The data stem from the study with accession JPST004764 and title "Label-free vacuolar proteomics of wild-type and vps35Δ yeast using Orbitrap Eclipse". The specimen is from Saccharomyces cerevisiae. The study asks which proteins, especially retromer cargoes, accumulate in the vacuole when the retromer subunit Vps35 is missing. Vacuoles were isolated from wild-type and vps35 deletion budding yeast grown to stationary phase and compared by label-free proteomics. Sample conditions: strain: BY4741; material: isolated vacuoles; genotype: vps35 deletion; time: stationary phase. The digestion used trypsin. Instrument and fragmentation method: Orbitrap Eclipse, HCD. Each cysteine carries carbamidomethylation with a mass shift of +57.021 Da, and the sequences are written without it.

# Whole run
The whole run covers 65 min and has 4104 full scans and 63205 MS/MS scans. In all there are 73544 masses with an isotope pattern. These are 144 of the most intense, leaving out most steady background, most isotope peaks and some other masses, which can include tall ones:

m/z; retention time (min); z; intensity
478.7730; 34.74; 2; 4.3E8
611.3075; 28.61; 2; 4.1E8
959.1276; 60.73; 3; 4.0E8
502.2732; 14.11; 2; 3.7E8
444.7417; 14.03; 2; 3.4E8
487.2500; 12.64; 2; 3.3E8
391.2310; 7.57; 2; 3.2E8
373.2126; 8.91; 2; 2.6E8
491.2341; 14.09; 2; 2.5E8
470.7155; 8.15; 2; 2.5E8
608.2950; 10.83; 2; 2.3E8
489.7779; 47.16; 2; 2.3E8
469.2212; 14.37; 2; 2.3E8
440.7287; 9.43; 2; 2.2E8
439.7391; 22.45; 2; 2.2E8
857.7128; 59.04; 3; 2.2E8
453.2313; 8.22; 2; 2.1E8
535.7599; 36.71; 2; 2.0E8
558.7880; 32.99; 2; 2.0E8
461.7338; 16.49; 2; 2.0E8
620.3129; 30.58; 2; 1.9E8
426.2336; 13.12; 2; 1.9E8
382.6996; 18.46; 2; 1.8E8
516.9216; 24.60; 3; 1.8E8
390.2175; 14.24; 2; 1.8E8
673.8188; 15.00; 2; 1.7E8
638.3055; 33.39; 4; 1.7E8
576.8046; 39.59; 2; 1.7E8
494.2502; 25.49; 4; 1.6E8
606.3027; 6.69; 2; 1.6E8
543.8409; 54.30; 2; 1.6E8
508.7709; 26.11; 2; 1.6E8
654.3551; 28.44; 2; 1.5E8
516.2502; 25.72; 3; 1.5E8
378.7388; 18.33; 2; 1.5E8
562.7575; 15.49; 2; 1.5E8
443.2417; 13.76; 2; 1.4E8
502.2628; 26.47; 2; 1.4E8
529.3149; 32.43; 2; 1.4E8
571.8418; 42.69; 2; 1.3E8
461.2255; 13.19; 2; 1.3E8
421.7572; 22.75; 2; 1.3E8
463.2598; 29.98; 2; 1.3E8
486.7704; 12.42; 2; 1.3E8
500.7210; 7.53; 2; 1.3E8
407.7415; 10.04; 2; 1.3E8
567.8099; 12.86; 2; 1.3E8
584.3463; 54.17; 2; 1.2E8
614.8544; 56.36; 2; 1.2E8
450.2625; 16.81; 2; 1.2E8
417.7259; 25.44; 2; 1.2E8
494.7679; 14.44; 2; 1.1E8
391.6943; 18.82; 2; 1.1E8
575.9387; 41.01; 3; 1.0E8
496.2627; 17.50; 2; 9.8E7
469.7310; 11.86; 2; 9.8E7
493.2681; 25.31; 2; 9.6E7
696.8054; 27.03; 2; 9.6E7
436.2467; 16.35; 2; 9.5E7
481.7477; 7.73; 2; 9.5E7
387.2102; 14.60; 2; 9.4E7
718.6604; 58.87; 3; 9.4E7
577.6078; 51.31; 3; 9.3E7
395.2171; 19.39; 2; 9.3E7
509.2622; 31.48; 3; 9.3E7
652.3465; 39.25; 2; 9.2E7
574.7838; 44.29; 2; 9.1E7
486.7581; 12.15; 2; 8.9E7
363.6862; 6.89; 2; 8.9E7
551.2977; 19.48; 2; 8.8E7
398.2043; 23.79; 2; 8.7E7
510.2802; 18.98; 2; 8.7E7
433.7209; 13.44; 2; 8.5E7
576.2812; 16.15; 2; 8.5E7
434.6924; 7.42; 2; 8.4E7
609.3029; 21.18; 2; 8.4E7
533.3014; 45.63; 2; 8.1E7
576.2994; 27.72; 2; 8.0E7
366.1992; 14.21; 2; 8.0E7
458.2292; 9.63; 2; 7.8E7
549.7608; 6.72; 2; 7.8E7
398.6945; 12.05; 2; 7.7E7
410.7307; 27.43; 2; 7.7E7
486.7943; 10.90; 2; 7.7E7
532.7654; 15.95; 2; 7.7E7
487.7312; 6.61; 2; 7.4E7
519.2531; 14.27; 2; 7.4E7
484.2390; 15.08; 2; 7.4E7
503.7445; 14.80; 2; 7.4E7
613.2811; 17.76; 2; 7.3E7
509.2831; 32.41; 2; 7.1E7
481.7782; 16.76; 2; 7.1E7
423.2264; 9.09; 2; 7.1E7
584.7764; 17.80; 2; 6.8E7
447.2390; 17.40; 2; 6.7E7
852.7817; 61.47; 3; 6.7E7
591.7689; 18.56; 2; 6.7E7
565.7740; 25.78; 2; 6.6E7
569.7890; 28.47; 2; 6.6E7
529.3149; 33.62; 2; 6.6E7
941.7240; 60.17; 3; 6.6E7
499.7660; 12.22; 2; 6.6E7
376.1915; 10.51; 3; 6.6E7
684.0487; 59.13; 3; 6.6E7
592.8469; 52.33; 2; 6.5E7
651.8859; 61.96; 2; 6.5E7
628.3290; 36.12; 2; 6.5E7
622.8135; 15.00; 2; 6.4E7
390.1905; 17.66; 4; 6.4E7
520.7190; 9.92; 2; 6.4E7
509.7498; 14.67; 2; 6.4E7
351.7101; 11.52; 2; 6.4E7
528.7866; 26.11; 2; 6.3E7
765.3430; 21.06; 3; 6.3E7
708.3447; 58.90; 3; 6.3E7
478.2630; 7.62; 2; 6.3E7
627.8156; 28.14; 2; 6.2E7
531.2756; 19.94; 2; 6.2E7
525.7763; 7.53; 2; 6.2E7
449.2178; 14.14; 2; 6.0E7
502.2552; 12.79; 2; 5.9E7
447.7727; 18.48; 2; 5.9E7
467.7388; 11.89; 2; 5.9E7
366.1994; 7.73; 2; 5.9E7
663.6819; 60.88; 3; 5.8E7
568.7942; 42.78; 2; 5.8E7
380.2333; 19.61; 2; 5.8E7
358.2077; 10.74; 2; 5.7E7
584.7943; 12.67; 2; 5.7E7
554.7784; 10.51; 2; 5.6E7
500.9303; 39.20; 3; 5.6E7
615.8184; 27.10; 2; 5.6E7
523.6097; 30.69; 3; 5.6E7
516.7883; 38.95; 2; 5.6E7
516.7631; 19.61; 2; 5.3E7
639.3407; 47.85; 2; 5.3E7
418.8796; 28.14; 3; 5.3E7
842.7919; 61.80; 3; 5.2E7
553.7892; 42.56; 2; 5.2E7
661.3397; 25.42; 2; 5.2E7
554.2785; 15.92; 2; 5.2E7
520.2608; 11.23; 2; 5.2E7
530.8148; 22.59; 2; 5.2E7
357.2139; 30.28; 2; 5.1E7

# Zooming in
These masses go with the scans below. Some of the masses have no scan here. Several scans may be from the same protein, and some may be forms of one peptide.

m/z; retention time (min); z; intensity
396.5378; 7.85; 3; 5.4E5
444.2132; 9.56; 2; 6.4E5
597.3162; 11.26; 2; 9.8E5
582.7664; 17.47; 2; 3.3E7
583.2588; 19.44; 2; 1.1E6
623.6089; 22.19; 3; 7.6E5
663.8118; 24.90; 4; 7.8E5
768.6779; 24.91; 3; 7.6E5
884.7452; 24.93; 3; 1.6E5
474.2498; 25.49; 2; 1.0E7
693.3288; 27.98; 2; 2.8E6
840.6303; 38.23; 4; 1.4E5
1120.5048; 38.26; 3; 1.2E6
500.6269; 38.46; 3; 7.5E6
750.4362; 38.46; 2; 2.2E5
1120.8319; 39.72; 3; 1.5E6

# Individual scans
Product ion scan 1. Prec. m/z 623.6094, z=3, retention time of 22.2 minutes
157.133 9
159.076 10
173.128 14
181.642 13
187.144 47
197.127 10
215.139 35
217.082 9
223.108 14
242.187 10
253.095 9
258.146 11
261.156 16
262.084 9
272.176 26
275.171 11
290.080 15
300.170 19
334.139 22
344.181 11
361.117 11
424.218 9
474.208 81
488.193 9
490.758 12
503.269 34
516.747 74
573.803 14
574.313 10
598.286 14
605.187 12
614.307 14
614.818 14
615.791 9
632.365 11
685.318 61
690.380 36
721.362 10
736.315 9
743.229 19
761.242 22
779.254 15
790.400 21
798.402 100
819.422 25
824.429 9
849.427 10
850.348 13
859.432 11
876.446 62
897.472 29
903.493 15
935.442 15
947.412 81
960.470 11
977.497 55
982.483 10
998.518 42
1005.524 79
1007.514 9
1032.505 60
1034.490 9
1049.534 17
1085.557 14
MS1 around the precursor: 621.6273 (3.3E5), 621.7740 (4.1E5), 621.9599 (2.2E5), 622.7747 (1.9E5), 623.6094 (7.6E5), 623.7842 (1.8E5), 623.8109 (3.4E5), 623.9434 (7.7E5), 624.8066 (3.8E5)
Putative peptide: CEADESSITGESNTIQK (confidence 99%)
Labelled peaks: {"y2-NH3": 258.146, "a2": 262.084, "y2": 275.171, "b2": 290.080, "b3": 361.117, "b5": 605.187, "y6": 690.380, "b7-H2O": 761.242, "b7": 779.254, "y7": 819.422, "y8": 876.446, "y9-NH3": 960.470, "y9": 977.497}

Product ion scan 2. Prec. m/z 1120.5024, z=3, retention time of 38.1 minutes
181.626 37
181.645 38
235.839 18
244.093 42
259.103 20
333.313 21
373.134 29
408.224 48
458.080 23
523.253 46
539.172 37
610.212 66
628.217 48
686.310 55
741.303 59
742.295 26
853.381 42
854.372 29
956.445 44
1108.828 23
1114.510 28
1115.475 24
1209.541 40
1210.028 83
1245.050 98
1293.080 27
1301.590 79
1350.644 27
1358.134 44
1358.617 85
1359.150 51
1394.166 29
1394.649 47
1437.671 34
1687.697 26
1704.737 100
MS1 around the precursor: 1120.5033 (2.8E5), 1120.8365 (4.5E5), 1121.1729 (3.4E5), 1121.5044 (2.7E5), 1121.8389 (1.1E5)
Putative peptide: QDENSALLANNENNKPSYTGNENGVYDNFK (confidence 90%)
Labelled peaks: {"b2": 244.093, "b3": 373.134, "y3": 408.224, "y4": 523.253, "b6-NH3": 628.217, "y5": 686.310, "b7-NH3": 741.303, "y8": 956.445, "p-H2O 3+": 1114.510, "y21 2+": 1209.541, "y22 2+": 1245.050, "y23-NH3 2+": 1293.080, "y23 2+": 1301.590, "y24 2+": 1358.134, "y15": 1704.737}

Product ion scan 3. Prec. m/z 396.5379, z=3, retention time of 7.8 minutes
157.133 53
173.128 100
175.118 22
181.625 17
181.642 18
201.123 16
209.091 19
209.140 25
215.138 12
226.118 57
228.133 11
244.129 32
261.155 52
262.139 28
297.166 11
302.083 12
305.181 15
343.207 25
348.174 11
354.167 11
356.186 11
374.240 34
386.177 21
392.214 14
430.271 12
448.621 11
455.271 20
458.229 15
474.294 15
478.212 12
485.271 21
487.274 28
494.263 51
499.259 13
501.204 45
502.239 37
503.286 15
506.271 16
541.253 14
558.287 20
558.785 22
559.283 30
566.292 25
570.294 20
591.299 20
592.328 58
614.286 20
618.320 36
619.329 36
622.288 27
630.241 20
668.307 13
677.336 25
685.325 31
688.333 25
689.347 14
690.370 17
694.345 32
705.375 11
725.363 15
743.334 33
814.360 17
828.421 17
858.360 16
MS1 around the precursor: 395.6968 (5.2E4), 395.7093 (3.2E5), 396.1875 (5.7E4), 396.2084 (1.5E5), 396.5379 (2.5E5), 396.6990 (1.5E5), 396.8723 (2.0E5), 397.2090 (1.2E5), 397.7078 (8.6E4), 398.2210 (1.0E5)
Putative peptide: AIRNDDELNK (confidence 99%)
Labelled peaks: {"a2": 157.133, "y2-NH3": 244.129, "y2": 261.155, "y3": 374.240, "internal RND": 386.177, "b4": 455.271, "y4-H2O": 485.271, "internal IRND": 499.259, "internal RNDD": 501.204, "y8 2+": 502.239, "y4": 503.286, "y9 2+": 558.785, "y9 2+ isotope": 559.283, "b5": 570.294, "y5": 618.320, "b6-NH3": 668.307, "b6": 685.325, "b7": 814.360}

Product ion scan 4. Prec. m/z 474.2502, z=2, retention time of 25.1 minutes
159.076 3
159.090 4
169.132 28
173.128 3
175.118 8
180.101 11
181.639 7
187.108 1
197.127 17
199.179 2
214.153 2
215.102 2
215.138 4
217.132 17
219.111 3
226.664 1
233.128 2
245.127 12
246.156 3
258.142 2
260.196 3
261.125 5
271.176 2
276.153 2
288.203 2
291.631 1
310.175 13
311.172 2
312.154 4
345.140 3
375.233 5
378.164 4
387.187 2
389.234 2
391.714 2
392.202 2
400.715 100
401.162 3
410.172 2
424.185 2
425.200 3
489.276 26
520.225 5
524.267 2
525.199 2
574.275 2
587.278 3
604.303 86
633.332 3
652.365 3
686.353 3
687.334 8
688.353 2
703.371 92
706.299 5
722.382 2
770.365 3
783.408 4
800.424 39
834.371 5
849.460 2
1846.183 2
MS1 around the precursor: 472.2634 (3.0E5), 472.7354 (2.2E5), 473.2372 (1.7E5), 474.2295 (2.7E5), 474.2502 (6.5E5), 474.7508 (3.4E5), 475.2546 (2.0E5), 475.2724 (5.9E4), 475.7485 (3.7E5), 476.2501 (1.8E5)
Putative peptide: FPVDNSLR (confidence 99%)
Labelled peaks: {"internal PV-CO": 169.132, "y1": 175.118, "internal VD-CO": 187.108, "internal PV": 197.127, "internal VD": 215.102, "a2": 217.132, "b2": 245.127, "y2-NH3": 271.176, "y2": 288.203, "internal PVD": 312.154, "y3": 375.233, "y7-H2O 2+": 391.714, "y7-NH3 2+": 392.202, "y7 2+": 400.715, "y4": 489.276, "y5-NH3": 587.278, "y5": 604.303, "y6": 703.371, "y7": 800.424}

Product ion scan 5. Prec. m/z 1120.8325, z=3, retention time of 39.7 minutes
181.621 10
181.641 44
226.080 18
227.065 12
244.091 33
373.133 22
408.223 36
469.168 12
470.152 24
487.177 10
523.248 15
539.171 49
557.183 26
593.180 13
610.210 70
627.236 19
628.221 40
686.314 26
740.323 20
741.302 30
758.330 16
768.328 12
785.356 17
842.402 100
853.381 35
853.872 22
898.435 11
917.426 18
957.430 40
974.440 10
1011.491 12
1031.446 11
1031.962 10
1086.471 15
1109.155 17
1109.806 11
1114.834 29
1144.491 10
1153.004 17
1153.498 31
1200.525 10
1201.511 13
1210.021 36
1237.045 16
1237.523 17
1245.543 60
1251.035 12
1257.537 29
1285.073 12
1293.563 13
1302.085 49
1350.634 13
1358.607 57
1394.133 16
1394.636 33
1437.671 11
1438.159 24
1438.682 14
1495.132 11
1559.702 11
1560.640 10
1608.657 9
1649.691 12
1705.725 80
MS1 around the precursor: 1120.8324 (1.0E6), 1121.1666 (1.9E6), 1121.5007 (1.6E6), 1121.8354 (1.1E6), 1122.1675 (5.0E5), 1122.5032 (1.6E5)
Against scan 2, this peptide measures about 0.99 Da heavier. Shared peaks include scan 2's b2, b3, y3, y4 and y5. Shifted by that mass, divided by the ion's charge: scan 2's y8 to 957.430, y15 to 1705.725, y21 2+ to 1210.021, y22 2+ to 1245.543, y23 2+ to 1302.085.
Putative peptide: QDENSALLANNENNKPSYTGNEN[+0.9840]GVYDNFK (confidence 99%)
Labelled peaks: {"b2-H2O": 226.080, "b2-NH3": 227.065, "b2": 244.091, "b3": 373.133, "y3": 408.223, "b4-H2O": 469.168, "b4-NH3": 470.152, "b4": 487.177, "y4": 523.248, "b5-NH3": 557.183, "b6-H2O": 627.236, "b6-NH3": 628.221, "y5": 686.314, "b7-H2O": 740.323, "b7-NH3": 741.302, "b7": 758.330, "y7": 842.402, "y15 2+": 853.381, "y16 2+": 917.426, "y8": 957.430, "y17 2+": 974.440, "y18 2+": 1031.446, "y9": 1086.471, "p-H2O 3+": 1114.834, "y20-NH3 2+": 1144.491, "y20 2+": 1153.004, "b11-NH3": 1153.498, "y10": 1200.525, "y21-NH3 2+": 1201.511, "y21 2+": 1210.021, "y22-NH3 2+": 1237.045, "y22 2+": 1245.543, "b23-H2O 2+": 1251.035, "y11": 1257.537, "y23-NH3 2+": 1293.563, "y23 2+": 1302.085, "y25 2+": 1394.133, "y25 2+ isotope": 1394.636, "y26 2+": 1437.671, "y14": 1608.657, "y15": 1705.725}

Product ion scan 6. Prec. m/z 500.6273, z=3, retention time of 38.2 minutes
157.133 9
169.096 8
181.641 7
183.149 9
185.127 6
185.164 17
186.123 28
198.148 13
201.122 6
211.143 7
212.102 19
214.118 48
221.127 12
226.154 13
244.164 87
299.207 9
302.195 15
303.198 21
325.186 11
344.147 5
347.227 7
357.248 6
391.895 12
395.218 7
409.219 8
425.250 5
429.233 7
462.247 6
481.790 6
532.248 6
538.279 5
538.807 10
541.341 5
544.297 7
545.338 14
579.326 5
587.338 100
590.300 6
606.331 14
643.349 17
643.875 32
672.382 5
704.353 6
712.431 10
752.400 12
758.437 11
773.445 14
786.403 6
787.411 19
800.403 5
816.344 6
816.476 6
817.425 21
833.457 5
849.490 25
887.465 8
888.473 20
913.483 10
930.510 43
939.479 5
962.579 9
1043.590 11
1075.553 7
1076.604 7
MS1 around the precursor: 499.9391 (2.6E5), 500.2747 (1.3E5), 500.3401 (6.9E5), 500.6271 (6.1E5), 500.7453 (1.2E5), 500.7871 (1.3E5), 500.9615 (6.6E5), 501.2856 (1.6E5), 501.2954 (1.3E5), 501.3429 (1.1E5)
Putative peptide: GGVLPNIHQNLLPK (confidence 99%)
Labelled peaks: {"internal LP-CO": 183.149, "a3": 186.123, "internal LP": 211.143, "internal PN": 212.102, "b3": 214.118, "y2-H2O": 226.154, "y2": 244.164, "internal LPN": 325.186, "y3": 357.248, "y7 2+": 425.250, "internal PNIH": 462.247, "y8 2+": 481.790, "y9 2+": 538.807, "y10 2+": 587.338, "internal PNIHQ": 590.300, "y11 2+": 643.875, "y6": 712.431, "y7": 849.490, "y8": 962.579}

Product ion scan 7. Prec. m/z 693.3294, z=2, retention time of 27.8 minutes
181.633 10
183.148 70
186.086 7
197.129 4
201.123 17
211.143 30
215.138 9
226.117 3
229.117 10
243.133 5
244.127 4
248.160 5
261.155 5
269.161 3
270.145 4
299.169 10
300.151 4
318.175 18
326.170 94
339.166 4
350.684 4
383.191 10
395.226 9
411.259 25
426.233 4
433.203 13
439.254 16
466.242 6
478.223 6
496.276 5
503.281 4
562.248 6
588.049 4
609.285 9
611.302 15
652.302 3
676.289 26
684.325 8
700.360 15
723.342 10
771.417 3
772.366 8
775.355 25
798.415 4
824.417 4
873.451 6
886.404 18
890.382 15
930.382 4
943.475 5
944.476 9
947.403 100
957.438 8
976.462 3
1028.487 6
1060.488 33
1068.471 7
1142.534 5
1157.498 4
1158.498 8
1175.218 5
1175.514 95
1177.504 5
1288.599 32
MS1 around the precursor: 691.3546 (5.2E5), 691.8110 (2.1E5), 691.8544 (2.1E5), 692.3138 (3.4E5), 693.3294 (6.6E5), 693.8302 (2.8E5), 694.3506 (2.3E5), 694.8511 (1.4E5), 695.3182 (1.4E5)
Putative peptide: PLDIGDVNEDGNK (confidence 99%)
Labelled peaks: {"a2": 183.148, "internal LD-CO": 201.123, "b2": 211.143, "internal LD": 229.117, "y2-NH3": 244.127, "y2": 261.155, "y3": 318.175, "b3": 326.170, "a4": 411.259, "y4": 433.203, "b4": 439.254, "b5": 496.276, "y5": 562.248, "b6": 611.302, "y6": 676.289, "p-H2O 2+": 684.325, "y7": 775.355, "b8": 824.417, "y8": 890.382, "y9-NH3": 930.382, "y9": 947.403, "y10": 1060.488, "b10": 1068.471, "y11-H2O": 1157.498, "y11-NH3": 1158.498, "y11": 1175.514, "y12": 1288.599}

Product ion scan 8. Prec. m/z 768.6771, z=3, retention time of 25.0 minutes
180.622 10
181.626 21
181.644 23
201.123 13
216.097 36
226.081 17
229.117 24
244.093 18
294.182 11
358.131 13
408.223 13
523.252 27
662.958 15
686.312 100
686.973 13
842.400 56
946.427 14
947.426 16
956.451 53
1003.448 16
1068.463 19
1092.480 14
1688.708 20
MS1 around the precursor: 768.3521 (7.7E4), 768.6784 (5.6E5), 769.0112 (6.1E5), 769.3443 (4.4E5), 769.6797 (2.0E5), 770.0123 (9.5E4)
Against scan 2, this peptide measures about 1055.48 Da lighter. Recurring here: scan 2's y3, y4, y5 and y8.
Putative peptide: NENNKPSYTGNENGVYDNFK (confidence 90%)
Labelled peaks: {"a2": 216.097, "b2-H2O": 226.081, "b2": 244.093, "y2": 294.182, "b3": 358.131, "y3": 408.223, "y4": 523.252, "y5": 686.312, "y7": 842.400, "b8": 947.426, "y8": 956.451, "y9-NH3": 1068.463}

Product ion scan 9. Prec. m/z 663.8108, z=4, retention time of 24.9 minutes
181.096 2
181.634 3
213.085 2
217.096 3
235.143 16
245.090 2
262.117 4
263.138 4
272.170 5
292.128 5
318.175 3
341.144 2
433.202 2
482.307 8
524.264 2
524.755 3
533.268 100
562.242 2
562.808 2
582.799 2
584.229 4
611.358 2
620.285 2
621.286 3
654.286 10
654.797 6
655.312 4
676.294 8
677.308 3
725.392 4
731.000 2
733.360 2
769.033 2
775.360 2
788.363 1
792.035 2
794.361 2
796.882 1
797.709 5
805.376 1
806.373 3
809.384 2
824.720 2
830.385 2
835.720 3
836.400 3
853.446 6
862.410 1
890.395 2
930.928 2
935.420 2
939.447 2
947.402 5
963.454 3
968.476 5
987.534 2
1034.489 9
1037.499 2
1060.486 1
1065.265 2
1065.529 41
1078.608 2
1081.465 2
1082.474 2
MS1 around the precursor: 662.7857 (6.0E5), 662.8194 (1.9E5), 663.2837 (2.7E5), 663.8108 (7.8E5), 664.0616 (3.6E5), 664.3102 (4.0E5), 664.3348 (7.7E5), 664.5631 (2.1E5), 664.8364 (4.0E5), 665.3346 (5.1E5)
Relative to scan 7, the neutral mass is about 1266.57 Da heavier. Recurring here: scan 7's y3, y4, y5, y6, y7, y8, y9 and y10.
Putative peptide: FNSIDSHNHSKPLDIGDVNEDGNK (confidence 90%)
Labelled peaks: {"b2-NH3": 245.090, "b2": 262.117, "y3": 318.175, "y4": 433.202, "y5": 562.242, "y6": 676.294, "y20 3+": 731.000, "y7": 775.360, "b14-NH3 2+": 788.363, "b14 2+": 796.882, "y22 3+": 797.709, "y23 3+": 835.720, "y8": 890.395, "b17-NH3 2+": 930.928, "b17 2+": 939.447, "y9": 947.402, "b19-NH3 2+": 1037.499, "y10": 1060.486}

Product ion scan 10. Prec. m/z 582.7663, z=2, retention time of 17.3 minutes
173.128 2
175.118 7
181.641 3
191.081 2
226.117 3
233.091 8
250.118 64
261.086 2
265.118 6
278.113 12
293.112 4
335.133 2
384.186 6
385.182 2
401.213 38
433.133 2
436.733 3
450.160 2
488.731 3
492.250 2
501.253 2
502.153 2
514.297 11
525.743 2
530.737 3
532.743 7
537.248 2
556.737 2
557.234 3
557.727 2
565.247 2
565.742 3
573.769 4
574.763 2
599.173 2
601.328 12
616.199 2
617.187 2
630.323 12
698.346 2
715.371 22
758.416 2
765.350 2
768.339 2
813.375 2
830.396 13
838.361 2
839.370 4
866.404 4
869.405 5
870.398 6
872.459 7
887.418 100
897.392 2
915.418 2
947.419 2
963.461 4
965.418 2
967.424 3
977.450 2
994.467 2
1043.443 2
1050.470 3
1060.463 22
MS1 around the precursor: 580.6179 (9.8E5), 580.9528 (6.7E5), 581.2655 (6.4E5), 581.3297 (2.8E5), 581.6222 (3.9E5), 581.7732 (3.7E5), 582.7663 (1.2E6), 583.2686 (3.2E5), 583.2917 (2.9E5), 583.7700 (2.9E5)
Putative peptide: NYGDNSLPER (confidence 99%)
Labelled peaks: {"y1": 175.118, "a2": 250.118, "b2-NH3": 261.086, "b2": 278.113, "b3": 335.133, "y3-NH3": 384.186, "y3": 401.213, "b4-NH3": 433.133, "b4": 450.160, "y4": 514.297, "y9 2+": 525.743, "y5": 601.328, "y6-NH3": 698.346, "y6": 715.371, "y7-NH3": 813.375, "y7": 830.396, "y8-H2O": 869.405, "y8-NH3": 870.398, "y8": 887.418}

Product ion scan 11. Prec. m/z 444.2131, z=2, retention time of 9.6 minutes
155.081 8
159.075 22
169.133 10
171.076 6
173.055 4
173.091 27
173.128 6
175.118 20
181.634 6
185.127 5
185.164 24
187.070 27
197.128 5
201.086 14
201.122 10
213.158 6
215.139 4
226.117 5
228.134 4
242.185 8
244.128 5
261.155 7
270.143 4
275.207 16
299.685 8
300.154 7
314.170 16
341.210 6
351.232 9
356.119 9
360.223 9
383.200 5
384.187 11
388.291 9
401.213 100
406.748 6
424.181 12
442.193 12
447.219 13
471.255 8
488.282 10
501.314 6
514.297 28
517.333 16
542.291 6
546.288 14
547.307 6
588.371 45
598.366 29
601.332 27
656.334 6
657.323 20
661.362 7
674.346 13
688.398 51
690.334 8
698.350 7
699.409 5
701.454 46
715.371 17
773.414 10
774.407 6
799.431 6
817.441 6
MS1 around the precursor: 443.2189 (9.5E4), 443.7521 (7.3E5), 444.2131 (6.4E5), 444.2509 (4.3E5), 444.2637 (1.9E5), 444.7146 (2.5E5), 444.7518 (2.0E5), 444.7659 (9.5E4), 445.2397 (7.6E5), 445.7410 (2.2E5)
Relative to scan 10, this peptide measures about 277.11 Da lighter. The peaks in common include scan 10's y1, y3, y4, y5 and y6. Shifted by that mass: scan 10's b4 to 173.055 (b2 here).
Putative peptide: GDNSLPER (confidence 99%)
Labelled peaks: {"b2": 173.055, "y1": 175.118, "b4-H2O": 356.119, "y3-H2O": 383.200, "y3-NH3": 384.187, "y3": 401.213, "y4": 514.297, "y5": 601.332, "y6-NH3": 698.350, "y6": 715.371}

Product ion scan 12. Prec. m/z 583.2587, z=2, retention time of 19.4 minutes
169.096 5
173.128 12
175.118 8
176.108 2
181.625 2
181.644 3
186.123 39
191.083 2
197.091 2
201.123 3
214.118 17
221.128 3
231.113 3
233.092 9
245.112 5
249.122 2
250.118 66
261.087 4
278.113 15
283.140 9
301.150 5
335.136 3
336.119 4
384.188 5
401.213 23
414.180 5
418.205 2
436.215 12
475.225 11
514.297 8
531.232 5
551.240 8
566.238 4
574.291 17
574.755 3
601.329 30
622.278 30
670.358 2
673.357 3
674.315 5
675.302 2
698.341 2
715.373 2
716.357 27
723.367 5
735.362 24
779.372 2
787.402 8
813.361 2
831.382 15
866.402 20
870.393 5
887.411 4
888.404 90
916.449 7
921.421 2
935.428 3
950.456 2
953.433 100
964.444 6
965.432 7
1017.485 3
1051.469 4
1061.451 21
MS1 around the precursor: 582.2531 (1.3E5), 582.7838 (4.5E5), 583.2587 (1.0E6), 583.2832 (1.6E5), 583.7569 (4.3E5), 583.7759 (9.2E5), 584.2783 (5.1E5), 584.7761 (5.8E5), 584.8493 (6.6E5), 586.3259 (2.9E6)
Relative to scan 10, the neutral mass is about 0.98 Da heavier. Recurring here: that scan's b2, b3, y1, y3, y4 and y5. Shifted by that mass: scan 10's y6 to 716.357, y7 to 831.382, y8 to 888.404.
Putative peptide: NYGDN[+0.9840]SLPER (confidence 99%)
Labelled peaks: {"internal SL-CO": 173.128, "y1": 175.118, "internal SL": 201.123, "a2": 250.118, "b2-NH3": 261.087, "b2": 278.113, "b3": 335.136, "internal YGD": 336.119, "y3-NH3": 384.188, "y3": 401.213, "y4": 514.297, "y5": 601.329, "y6-H2O": 698.341, "y6": 716.357, "y7": 831.382, "y8-H2O": 870.393, "y8": 888.404, "y9": 1051.469}

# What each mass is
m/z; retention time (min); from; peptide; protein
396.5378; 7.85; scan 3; AIRNDDELNK; HTA1 (or a close relative)
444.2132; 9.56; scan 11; GDNSLPER; PMC1
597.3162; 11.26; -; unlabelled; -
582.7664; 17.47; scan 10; NYGDNSLPER; PMC1
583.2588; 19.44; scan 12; NYGDN[+0.9840]SLPER; PMC1
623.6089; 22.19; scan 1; CEADESSITGESNTIQK; PMC1
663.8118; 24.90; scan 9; FNSIDSHNHSKPLDIGDVNEDGNK; PMC1
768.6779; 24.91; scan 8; NENNKPSYTGNENGVYDNFK; PMC1
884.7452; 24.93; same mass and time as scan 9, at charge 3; FNSIDSHNHSKPLDIGDVNEDGNK; PMC1
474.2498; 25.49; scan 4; FPVDNSLR; PMC1
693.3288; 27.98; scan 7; PLDIGDVNEDGNK; PMC1
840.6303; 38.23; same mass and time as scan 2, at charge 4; QDENSALLANNENNKPSYTGNENGVYDNFK; PMC1
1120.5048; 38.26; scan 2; QDENSALLANNENNKPSYTGNENGVYDNFK; PMC1
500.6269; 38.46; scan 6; GGVLPNIHQNLLPK; HTA1 (or a close relative)
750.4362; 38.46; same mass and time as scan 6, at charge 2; GGVLPNIHQNLLPK; HTA1 (or a close relative)
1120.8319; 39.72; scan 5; QDENSALLANNENNKPSYTGNEN[+0.9840]GVYDNFK; PMC1

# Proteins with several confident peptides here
- Scans 1, 2, 4, 5, 7, 8, 9, 10, 11 and 12: 8 peptides of Calcium-transporting ATPase 2 (PMC1, P38929). These scans cover residues 4-33, 90-99, 235-259 and 264-287 of its 1173 residues.
- Scans 3 and 6: 2 peptides of Histone H2A.1 (HTA1, P04911). These scans cover residues 88-97 and 107-120 of its 132 residues. Each could also come from a close relative.